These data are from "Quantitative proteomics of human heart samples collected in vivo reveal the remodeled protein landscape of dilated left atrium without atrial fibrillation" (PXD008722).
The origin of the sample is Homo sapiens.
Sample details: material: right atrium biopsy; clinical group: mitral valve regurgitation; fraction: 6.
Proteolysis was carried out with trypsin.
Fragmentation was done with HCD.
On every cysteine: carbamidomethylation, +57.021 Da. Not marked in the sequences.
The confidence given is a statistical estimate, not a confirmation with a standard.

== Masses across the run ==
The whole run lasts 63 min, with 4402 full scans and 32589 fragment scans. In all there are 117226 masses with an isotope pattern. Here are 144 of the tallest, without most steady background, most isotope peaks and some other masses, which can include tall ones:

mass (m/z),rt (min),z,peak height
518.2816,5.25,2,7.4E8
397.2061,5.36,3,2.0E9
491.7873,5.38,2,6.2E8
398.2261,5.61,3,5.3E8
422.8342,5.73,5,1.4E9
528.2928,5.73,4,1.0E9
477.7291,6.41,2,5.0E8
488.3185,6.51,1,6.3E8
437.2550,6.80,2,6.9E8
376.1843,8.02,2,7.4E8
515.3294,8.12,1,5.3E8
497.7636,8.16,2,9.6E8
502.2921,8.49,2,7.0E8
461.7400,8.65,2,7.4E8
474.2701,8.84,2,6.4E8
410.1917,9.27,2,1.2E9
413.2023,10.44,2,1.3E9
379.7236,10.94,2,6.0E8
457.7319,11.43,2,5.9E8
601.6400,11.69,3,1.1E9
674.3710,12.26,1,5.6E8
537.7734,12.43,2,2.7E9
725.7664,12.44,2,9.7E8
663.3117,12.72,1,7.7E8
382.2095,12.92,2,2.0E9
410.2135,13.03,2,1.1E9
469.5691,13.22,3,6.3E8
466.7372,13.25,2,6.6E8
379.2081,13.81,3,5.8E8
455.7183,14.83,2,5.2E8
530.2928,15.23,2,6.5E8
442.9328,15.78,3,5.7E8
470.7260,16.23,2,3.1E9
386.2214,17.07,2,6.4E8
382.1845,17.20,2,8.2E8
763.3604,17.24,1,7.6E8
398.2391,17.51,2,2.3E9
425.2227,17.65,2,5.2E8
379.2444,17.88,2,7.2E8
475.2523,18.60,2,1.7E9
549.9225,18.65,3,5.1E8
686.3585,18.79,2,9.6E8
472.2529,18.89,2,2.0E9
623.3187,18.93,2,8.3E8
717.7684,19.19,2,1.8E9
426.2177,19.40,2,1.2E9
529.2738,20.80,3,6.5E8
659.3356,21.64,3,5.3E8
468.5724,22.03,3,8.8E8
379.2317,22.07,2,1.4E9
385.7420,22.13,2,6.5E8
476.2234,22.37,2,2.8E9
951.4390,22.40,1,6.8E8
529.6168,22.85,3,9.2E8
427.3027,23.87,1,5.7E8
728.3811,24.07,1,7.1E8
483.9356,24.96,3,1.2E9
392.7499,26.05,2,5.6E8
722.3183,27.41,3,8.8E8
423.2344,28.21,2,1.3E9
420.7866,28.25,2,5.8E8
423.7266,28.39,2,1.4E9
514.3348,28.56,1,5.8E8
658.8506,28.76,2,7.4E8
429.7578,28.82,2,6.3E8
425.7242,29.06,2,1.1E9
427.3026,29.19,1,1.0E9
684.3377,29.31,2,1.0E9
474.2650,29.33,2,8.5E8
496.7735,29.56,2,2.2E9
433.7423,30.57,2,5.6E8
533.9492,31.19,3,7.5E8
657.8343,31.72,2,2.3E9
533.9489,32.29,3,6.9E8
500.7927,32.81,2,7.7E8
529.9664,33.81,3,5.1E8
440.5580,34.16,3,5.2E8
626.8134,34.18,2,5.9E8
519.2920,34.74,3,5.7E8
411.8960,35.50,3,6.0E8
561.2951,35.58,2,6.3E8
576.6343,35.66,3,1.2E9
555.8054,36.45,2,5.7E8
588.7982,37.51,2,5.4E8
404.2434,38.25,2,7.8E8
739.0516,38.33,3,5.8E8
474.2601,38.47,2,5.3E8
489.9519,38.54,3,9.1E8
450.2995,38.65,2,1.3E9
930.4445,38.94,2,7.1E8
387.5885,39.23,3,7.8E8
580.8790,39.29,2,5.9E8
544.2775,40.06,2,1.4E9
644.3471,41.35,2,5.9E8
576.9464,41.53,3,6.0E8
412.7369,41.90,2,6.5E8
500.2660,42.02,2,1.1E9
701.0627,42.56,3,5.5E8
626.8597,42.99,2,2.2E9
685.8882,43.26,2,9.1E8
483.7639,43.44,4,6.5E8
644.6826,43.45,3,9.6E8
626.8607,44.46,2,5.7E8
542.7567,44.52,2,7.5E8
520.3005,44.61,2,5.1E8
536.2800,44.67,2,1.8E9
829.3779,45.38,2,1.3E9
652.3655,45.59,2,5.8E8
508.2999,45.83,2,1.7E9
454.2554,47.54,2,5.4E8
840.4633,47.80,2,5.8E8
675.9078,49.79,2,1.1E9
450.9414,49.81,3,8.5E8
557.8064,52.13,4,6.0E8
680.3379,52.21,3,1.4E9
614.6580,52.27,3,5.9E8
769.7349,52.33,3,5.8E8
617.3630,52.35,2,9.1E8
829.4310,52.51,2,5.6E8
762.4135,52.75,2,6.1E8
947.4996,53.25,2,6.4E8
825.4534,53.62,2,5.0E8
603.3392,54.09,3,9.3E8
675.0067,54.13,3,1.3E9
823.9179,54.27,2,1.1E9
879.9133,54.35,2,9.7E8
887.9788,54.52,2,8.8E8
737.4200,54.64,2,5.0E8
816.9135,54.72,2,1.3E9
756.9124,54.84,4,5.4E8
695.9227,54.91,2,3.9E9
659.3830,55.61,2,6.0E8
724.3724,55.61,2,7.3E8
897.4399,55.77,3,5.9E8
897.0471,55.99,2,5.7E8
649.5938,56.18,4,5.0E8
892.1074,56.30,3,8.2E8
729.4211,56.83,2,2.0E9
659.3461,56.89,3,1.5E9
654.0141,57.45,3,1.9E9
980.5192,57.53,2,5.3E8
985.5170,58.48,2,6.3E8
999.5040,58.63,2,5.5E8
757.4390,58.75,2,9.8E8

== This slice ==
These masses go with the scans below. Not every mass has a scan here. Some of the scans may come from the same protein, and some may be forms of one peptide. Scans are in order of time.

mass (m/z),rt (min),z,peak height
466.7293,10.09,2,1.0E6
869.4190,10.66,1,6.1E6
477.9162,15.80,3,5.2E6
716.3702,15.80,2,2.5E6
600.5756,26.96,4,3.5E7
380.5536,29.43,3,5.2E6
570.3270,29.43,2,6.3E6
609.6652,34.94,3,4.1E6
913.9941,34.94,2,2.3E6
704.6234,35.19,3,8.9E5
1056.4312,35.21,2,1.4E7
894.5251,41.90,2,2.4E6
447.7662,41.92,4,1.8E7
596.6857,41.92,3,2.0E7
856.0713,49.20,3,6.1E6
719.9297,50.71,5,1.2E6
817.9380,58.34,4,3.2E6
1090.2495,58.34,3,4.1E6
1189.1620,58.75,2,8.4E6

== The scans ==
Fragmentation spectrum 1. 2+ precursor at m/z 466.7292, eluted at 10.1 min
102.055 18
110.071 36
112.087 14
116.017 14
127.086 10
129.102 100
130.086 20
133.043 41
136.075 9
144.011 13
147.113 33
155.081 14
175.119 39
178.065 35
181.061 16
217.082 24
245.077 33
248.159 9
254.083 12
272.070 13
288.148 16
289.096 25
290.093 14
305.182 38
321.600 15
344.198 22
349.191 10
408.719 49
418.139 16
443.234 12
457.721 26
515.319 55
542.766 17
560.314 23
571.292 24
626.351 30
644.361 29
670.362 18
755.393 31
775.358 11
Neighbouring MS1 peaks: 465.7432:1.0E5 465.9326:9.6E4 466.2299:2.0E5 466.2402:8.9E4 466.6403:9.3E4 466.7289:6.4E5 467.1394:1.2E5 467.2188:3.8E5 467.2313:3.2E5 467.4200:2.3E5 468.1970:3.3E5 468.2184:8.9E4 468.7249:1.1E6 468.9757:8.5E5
Candidates, best first:
1) CQQ[Deamidated]PIGTK [99%]
Peak identities:
102.055 18 none
110.071 36 none
112.087 14 none
116.017 14 none
127.086 10 none
129.102 100 y1-H2O
130.086 20 y1-NH3
133.043 41 a1
136.075 9 none
144.011 13 none
147.113 33 y1
155.081 14 none
175.119 39 none
178.065 35 none
181.061 16 none
217.082 24 none
245.077 33 none
248.159 9 y2
254.083 12 none
272.070 13 b2-NH3
288.148 16 none
289.096 25 b2
290.093 14 none
305.182 38 y3
321.600 15 none
344.198 22 none
349.191 10 none
408.719 49 none
418.139 16 b3
443.234 12 none
457.721 26 prec-H2O++
515.319 55 y5
542.766 17 none
560.314 23 none
571.292 24 none
626.351 30 y6-H2O
644.361 29 y6
670.362 18 none
755.393 31 y7-NH3
775.358 11 none

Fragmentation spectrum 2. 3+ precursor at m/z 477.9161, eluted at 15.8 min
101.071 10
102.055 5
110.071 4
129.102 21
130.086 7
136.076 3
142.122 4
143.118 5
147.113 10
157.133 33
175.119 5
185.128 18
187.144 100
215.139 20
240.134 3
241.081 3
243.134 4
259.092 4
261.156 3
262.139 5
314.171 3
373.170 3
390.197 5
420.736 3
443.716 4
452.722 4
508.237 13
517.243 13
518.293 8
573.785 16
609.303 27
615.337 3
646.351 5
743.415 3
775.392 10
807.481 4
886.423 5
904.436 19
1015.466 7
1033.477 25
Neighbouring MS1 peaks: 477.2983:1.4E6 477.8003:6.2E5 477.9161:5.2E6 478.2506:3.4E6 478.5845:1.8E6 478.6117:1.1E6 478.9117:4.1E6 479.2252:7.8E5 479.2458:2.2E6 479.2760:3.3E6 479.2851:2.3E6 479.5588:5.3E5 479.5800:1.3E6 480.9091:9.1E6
Candidates, best first:
1) TLALEEEQKQDK [99%]
Peak identities:
101.071 10 imm. Q
102.055 5 imm. E
110.071 4 none
129.102 21 y1-H2O
130.086 7 y1-NH3
136.076 3 none
142.122 4 none
143.118 5 none
147.113 10 y1
157.133 33 LA-CO internal
175.119 5 none
185.128 18 LA internal
187.144 100 a2
215.139 20 b2
240.134 3 none
241.081 3 EE-H2O internal
243.134 4 LE internal
259.092 4 EE internal
261.156 3 none
262.139 5 y2
314.171 3 ALE internal
373.170 3 y3-NH3
390.197 5 y3
420.736 3 none
443.716 4 y7-H2O++
452.722 4 y7++
508.237 13 y8-H2O++
517.243 13 y8++
518.293 8 y4
573.785 16 y9++
609.303 27 y10++
615.337 3 none
646.351 5 y5
743.415 3 none
775.392 10 y6
807.481 4 none
886.423 5 y7-H2O
904.436 19 y7
1015.466 7 y8-H2O
1033.477 25 y8

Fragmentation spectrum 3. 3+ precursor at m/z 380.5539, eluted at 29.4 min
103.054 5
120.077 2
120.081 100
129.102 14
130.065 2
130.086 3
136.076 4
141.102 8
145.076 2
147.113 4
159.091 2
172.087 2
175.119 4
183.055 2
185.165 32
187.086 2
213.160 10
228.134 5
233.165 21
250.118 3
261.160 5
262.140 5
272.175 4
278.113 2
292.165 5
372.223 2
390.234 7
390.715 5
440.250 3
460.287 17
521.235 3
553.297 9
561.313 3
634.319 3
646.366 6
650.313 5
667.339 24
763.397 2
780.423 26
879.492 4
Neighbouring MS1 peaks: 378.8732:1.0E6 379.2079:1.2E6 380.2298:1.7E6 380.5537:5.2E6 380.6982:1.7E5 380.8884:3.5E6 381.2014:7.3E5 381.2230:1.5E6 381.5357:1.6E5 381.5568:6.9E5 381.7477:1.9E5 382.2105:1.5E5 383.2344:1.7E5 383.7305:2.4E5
Candidates, best first:
1) FLVLNYKDK [99%]
Peak identities:
103.054 5 none
120.077 2 none
120.081 100 imm. F
129.102 14 y1-H2O
130.065 2 none
130.086 3 y1-NH3
136.076 4 imm. Y
141.102 8 none
145.076 2 none
147.113 4 y1
159.091 2 none
172.087 2 none
175.119 4 none
183.055 2 none
185.165 32 LV-CO internal
187.086 2 none
213.160 10 LV internal
228.134 5 LN internal
233.165 21 a2
250.118 3 NY-CO internal
261.160 5 b2
262.140 5 y2
272.175 4 none
278.113 2 NY internal
292.165 5 YK internal
372.223 2 y3-H2O
390.234 7 y3
390.715 5 y6++
440.250 3 y7++
460.287 17 none
521.235 3 NYKD internal
553.297 9 y4
561.313 3 none
634.319 3 none
646.366 6 none
650.313 5 y5-NH3
667.339 24 y5
763.397 2 y6-NH3
780.423 26 y6
879.492 4 y7

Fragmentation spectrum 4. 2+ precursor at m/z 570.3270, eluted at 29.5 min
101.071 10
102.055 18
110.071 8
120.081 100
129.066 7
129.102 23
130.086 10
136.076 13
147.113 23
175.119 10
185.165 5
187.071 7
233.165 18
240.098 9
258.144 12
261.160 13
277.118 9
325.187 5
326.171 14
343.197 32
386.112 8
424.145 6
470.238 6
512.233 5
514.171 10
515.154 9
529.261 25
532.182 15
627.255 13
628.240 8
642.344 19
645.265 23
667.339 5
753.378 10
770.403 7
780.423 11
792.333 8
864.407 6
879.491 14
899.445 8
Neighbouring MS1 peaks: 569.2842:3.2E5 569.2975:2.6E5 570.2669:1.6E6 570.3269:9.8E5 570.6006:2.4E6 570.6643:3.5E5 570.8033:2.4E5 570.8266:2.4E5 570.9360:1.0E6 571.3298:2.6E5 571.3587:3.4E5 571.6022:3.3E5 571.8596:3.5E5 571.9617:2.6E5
The same neutral mass as scan 3, at another charge and at about the same time. Recurring here: scan 3's b2, y1, y5, y6 and y7.
Candidates, best first:
1) FLVLNYKDK [99%]
Peak identities:
101.071 10 none
102.055 18 none
110.071 8 none
120.081 100 imm. F
129.066 7 none
129.102 23 y1-H2O
130.086 10 y1-NH3
136.076 13 imm. Y
147.113 23 y1
175.119 10 none
185.165 5 none
187.071 7 none
233.165 18 a2
240.098 9 none
258.144 12 none
261.160 13 b2
277.118 9 none
325.187 5 none
326.171 14 none
343.197 32 none
386.112 8 none
424.145 6 none
470.238 6 none
512.233 5 none
514.171 10 none
515.154 9 none
529.261 25 none
532.182 15 none
627.255 13 none
628.240 8 none
642.344 19 none
645.265 23 none
667.339 5 y5
753.378 10 none
770.403 7 none
780.423 11 y6
792.333 8 none
864.407 6 none
879.491 14 y7
899.445 8 none

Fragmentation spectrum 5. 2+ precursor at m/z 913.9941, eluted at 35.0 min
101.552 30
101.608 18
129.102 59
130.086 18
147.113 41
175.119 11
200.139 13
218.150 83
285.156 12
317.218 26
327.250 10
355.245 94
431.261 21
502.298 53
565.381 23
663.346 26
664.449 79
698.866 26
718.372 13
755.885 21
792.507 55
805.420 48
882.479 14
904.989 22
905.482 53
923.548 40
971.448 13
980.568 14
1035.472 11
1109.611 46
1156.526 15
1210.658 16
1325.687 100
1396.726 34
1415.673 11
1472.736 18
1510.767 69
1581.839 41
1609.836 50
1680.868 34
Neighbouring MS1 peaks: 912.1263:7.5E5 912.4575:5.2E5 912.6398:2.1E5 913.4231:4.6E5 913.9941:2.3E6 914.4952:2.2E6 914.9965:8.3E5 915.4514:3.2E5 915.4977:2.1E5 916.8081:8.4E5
Candidates, best first:
1) RVVPLVQMGETDANVAK [99%]
Peak identities:
101.552 30 none
101.608 18 none
129.102 59 y1-H2O
130.086 18 y1-NH3
147.113 41 y1
175.119 11 none
200.139 13 y2-H2O
218.150 83 y2
285.156 12 ANV internal
317.218 26 y3
327.250 10 a3
355.245 94 b3
431.261 21 y4
502.298 53 y5
565.381 23 b5
663.346 26 b12++
664.449 79 b6
698.866 26 b13++
718.372 13 y7
755.885 21 b14++
792.507 55 b7
805.420 48 b15++
882.479 14 none
904.989 22 prec-H2O++
905.482 53 prec-NH3++
923.548 40 b8
971.448 13 none
980.568 14 b9
1035.472 11 y10
1109.611 46 b10
1156.526 15 none
1210.658 16 b11
1325.687 100 b12
1396.726 34 b13
1415.673 11 none
1472.736 18 y14
1510.767 69 b14
1581.839 41 a15
1609.836 50 b15
1680.868 34 b16

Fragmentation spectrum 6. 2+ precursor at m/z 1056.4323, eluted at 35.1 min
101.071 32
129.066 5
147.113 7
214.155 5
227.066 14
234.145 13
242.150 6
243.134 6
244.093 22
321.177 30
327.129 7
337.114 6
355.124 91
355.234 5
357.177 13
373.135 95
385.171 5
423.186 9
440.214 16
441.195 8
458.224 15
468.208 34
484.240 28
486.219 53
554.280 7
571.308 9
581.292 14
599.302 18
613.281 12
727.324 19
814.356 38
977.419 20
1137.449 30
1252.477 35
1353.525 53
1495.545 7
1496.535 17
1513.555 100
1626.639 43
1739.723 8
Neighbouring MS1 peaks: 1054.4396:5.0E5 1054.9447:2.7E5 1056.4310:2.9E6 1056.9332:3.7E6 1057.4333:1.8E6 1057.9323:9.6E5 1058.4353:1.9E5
Candidates, best first:
1) EDQLLCTDCYSNEYSSK [99%]
Peak identities:
101.071 32 imm. Q
129.066 5 none
147.113 7 y1
214.155 5 QL-CO internal
227.066 14 b2-H2O
234.145 13 y2
242.150 6 QL internal
243.134 6 none
244.093 22 DQ internal
321.177 30 y3
327.129 7 none
337.114 6 none
355.124 91 b3-H2O
355.234 5 QLL internal
357.177 13 DQL internal
373.135 95 b3
385.171 5 none
423.186 9 none
440.214 16 none
441.195 8 none
458.224 15 a4
468.208 34 b4-H2O
484.240 28 y4
486.219 53 b4
554.280 7 none
571.308 9 a5
581.292 14 b5-H2O
599.302 18 b5
613.281 12 y5
727.324 19 y6
814.356 38 y7
977.419 20 y8
1137.449 30 y9
1252.477 35 y10
1353.525 53 y11
1495.545 7 y12-H2O
1496.535 17 y12-NH3
1513.555 100 y12
1626.639 43 y13
1739.723 8 y14

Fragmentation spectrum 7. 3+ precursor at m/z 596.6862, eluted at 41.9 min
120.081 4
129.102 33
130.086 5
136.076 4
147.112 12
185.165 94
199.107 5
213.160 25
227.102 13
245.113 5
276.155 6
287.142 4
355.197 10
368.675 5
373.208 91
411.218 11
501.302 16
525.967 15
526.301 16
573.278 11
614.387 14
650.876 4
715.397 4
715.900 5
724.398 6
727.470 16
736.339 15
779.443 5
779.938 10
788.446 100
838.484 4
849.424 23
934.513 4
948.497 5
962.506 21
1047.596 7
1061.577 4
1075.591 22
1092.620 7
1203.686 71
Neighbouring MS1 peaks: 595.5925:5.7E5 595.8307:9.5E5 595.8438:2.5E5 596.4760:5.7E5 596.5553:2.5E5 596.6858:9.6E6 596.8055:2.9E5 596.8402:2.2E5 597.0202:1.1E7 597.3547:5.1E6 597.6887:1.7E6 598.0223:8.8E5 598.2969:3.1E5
Candidates, best first:
1) IVPFRGDYLLLKPEK [99%]
Peak identities:
120.081 4 imm. F
129.102 33 y1-H2O
130.086 5 y1-NH3
136.076 4 imm. Y
147.112 12 y1
185.165 94 a2
199.107 5 PE-CO internal
213.160 25 b2
227.102 13 PE internal
245.113 5 none
276.155 6 y2
287.142 4 none
355.197 10 y3-H2O
368.675 5 none
373.208 91 y3
411.218 11 none
501.302 16 y4
525.967 15 y13+++
526.301 16 y13+++ isotope
573.278 11 PFRGD internal
614.387 14 y5
650.876 4 none
715.397 4 none
715.900 5 none
724.398 6 none
727.470 16 y6
736.339 15 PFRGDY internal
779.443 5 y13-H2O++
779.938 10 y13-NH3++
788.446 100 y13++
838.484 4 none
849.424 23 none
934.513 4 none
948.497 5 b8
962.506 21 none
1047.596 7 none
1061.577 4 b9
1075.591 22 none
1092.620 7 none
1203.686 71 none

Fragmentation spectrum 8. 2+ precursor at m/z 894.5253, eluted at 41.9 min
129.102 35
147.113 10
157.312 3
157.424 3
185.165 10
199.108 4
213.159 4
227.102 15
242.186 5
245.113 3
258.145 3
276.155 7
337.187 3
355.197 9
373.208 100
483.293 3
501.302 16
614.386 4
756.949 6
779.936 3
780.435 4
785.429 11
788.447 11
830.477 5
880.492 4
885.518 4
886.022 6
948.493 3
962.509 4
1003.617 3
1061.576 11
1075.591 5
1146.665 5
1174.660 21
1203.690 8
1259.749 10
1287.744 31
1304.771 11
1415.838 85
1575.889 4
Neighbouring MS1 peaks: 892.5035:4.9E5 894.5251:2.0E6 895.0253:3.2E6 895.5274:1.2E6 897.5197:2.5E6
The same neutral mass as scan 7, in a different charge state and at about the same time. Shared peaks include that scan's b8, b9, y1, y2, y3, y4, y5 and y13++.
Candidates, best first:
1) IVPFRGDYLLLKPEK [99%]
Peak identities:
129.102 35 y1-H2O
147.113 10 y1
157.312 3 none
157.424 3 none
185.165 10 a2
199.108 4 PE-CO internal
213.159 4 b2
227.102 15 PE internal
242.186 5 LK internal
245.113 3 none
258.145 3 y2-H2O
276.155 7 y2
337.187 3 none
355.197 9 y3-H2O
373.208 100 y3
483.293 3 y4-H2O
501.302 16 y4
614.386 4 y5
756.949 6 b13++
779.936 3 y13-NH3++
780.435 4 y13-NH3++ isotope
785.429 11 b7
788.447 11 y13++
830.477 5 none
880.492 4 none
885.518 4 prec-H2O++
886.022 6 prec-H2O++ isotope
948.493 3 b8
962.509 4 none
1003.617 3 y8
1061.576 11 b9
1075.591 5 none
1146.665 5 a10
1174.660 21 b10
1203.690 8 none
1259.749 10 a11
1287.744 31 b11
1304.771 11 none
1415.838 85 b12
1575.889 4 y13

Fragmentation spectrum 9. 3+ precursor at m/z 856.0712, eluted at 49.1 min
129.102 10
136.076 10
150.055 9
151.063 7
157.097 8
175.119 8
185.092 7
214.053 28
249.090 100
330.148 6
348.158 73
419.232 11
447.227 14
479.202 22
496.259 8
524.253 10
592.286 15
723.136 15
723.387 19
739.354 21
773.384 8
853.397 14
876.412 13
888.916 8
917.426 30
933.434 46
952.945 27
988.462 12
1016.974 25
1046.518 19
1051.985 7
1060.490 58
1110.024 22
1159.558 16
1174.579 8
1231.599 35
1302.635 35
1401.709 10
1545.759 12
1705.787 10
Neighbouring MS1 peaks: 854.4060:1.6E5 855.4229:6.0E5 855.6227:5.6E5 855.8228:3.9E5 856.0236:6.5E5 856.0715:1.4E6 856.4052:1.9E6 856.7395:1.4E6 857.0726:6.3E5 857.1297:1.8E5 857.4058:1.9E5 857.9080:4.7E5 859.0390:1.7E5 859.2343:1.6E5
Candidates, best first:
1) TM[Oxidation]VVSGAAGACGSVAGQIGHFLGCSR [99%]
Peak identities:
129.102 10 none
136.076 10 none
150.055 9 none
151.063 7 none
157.097 8 none
175.119 8 y1
185.092 7 b2-CH4SO
214.053 28 none
249.090 100 b2
330.148 6 b3-H2O
348.158 73 b3
419.232 11 a4
447.227 14 b4
479.202 22 y4
496.259 8 none
524.253 10 none
592.286 15 y5
723.136 15 none
723.387 19 none
739.354 21 y6
773.384 8 y15++
853.397 14 y16++
876.412 13 y7
888.916 8 y17++
917.426 30 y18++
933.434 46 y8
952.945 27 y19++
988.462 12 y20++
1016.974 25 y21++
1046.518 19 y9
1051.985 7 y22-NH3++
1060.490 58 y22++
1110.024 22 y23++
1159.558 16 y24++
1174.579 8 y10
1231.599 35 y11
1302.635 35 y12
1401.709 10 y13
1545.759 12 y15
1705.787 10 y16

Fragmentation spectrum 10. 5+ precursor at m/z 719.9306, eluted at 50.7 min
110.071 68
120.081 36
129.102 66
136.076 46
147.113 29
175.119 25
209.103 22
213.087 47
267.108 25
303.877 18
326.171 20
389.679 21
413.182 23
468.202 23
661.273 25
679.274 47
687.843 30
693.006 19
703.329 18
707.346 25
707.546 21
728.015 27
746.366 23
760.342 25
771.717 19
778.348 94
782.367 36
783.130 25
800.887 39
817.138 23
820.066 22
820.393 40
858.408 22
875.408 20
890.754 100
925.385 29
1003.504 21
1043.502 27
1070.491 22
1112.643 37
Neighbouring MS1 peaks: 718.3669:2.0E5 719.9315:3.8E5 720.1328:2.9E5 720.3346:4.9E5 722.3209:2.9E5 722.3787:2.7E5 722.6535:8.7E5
Candidates, best first:
1) EHPWEVM[Oxidation]PDLYFYR[Deamidated]DPEEIEKEEQAAAEK [40%]
2) something unlisted [60%]
Peak identities:
110.071 68 imm. H
120.081 36 imm. F
129.102 66 y1-H2O
136.076 46 imm. Y
147.113 29 y1
175.119 25 none
209.103 22 none
213.087 47 PD internal
267.108 25 b2
303.877 18 none
326.171 20 PDL internal
389.679 21 b6++
413.182 23 PWE internal
468.202 23 none
661.273 25 b5-H2O
679.274 47 none
687.843 30 y12++
693.006 19 none
703.329 18 none
707.346 25 none
707.546 21 none
728.015 27 none
746.366 23 y7
760.342 25 b6-H2O
771.717 19 none
778.348 94 b6
782.367 36 none
783.130 25 none
800.887 39 y14++
817.138 23 none
820.066 22 none
820.393 40 y20+++
858.408 22 y15++
875.408 20 y8
890.754 100 none
925.385 29 b7
1003.504 21 y9
1043.502 27 none
1070.491 22 none
1112.643 37 none

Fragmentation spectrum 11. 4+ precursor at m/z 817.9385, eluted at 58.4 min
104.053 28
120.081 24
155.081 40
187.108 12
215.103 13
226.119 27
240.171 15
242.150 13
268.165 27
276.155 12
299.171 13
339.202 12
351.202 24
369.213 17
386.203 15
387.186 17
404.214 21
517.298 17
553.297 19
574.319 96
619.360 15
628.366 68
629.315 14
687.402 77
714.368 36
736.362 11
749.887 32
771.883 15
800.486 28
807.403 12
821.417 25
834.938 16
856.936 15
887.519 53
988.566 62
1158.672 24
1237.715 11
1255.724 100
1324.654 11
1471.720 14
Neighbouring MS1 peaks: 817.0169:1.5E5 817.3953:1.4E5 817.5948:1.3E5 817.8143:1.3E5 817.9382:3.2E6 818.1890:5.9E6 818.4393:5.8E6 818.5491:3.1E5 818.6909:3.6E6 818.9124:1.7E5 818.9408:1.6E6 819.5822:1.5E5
Candidates, best first:
1) VDPQLVDGHLSYFLGAIGMPGLTSLIGIQEK [99%]
Peak identities:
104.053 28 imm. M
120.081 24 imm. F
155.081 40 PG internal
187.108 12 a2
215.103 13 b2
226.119 27 PQ internal
240.171 15 none
242.150 13 QL internal
268.165 27 PGL internal
276.155 12 y2
299.171 13 GIQ internal
339.202 12 PQL internal
351.202 24 none
369.213 17 PGLT internal
386.203 15 y3-H2O
387.186 17 y3-NH3
404.214 21 y3
517.298 17 y4
553.297 19 b5
574.319 96 y5
619.360 15 y12-H2O++
628.366 68 y12++
629.315 14 none
687.402 77 y6
714.368 36 none
736.362 11 b13++
749.887 32 none
771.883 15 none
800.486 28 y7
807.403 12 none
821.417 25 b15++
834.938 16 none
856.936 15 b16++
887.519 53 y8
988.566 62 y9
1158.672 24 y11
1237.715 11 y12-H2O
1255.724 100 y12
1324.654 11 b12
1471.720 14 b13

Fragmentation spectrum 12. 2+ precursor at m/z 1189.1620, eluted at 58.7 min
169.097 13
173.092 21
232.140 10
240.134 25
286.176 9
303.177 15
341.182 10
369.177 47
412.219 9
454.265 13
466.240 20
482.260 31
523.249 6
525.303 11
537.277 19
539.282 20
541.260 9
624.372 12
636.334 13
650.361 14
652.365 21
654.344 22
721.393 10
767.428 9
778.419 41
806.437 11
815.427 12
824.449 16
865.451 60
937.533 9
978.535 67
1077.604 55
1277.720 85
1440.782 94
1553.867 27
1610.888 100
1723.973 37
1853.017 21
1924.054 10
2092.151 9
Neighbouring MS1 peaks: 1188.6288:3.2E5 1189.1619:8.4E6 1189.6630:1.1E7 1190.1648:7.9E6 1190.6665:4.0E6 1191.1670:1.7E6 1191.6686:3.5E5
Candidates, best first:
1) TALPAAELGLYSLVLSGALAYAGR [99%]
Peak identities:
169.097 13 PA internal
173.092 21 b2
232.140 10 y2
240.134 25 PAA internal
286.176 9 b3
303.177 15 y3
341.182 10 none
369.177 47 PAAE internal
412.219 9 none
454.265 13 b5
466.240 20 y4
482.260 31 PAAEL internal
523.249 6 none
525.303 11 b6
537.277 19 y5
539.282 20 PAAELG internal
541.260 9 none
624.372 12 none
636.334 13 b7-H2O
650.361 14 y6
652.365 21 none
654.344 22 b7
721.393 10 y7
767.428 9 b8
778.419 41 y8
806.437 11 b9-H2O
815.427 12 none
824.449 16 b9
865.451 60 y9
937.533 9 b10
978.535 67 y10
1077.604 55 y11
1277.720 85 y13
1440.782 94 y14
1553.867 27 y15
1610.888 100 y16
1723.973 37 y17
1853.017 21 y18
1924.054 10 y19
2092.151 9 y21

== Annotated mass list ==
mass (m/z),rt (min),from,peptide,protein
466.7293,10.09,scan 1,CQQ[Deamidated]PIGTK,FHL2
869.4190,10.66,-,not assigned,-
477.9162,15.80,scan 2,TLALEEEQKQDK,HHATL
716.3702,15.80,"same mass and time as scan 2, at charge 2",TLALEEEQKQDK,HHATL
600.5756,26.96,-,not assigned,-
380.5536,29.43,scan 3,FLVLNYKDK,PTGR2
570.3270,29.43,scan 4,FLVLNYKDK,PTGR2
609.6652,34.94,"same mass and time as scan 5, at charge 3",RVVPLVQMGETDANVAK,MMAB
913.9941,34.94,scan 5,RVVPLVQMGETDANVAK,MMAB
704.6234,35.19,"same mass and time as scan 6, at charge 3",EDQLLCTDCYSNEYSSK,FHL2
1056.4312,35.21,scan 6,EDQLLCTDCYSNEYSSK,FHL2
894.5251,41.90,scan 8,IVPFRGDYLLLKPEK,L2HGDH
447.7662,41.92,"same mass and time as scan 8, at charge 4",IVPFRGDYLLLKPEK,L2HGDH
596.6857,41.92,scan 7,IVPFRGDYLLLKPEK,L2HGDH
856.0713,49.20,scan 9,TM[Oxidation]VVSGAAGACGSVAGQIGHFLGCSR,PTGR2
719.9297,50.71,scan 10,EHPWEVM[Oxidation]PDLYFYR[Deamidated]DPEEIEKEEQAAAEK (only a guess),"RPSA (or a close relative), if the peptide is right"
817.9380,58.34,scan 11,VDPQLVDGHLSYFLGAIGMPGLTSLIGIQEK,PTGR2
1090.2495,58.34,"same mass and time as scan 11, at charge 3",VDPQLVDGHLSYFLGAIGMPGLTSLIGIQEK,PTGR2
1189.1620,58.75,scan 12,TALPAAELGLYSLVLSGALAYAGR,HHATL

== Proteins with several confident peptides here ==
- Scans 1 and 6: 2 peptides of Four and a half LIM domains protein 2 (FHL2, Q14192). These scans cover residues 84-100 and 132-139 of its 279 residues.
- Scans 2 and 12: 2 peptides of Protein-cysteine N-palmitoyltransferase HHAT-like protein (HHATL, Q9HCP6). These scans cover residues 5-28 and 489-500 of its 504 residues.
- Scans 3, 4, 9 and 11: 3 peptides of Prostaglandin reductase 2 (PTGR2, Q8N8N7). These scans cover residues 117-147, 157-182 and 287-295 of its 351 residues.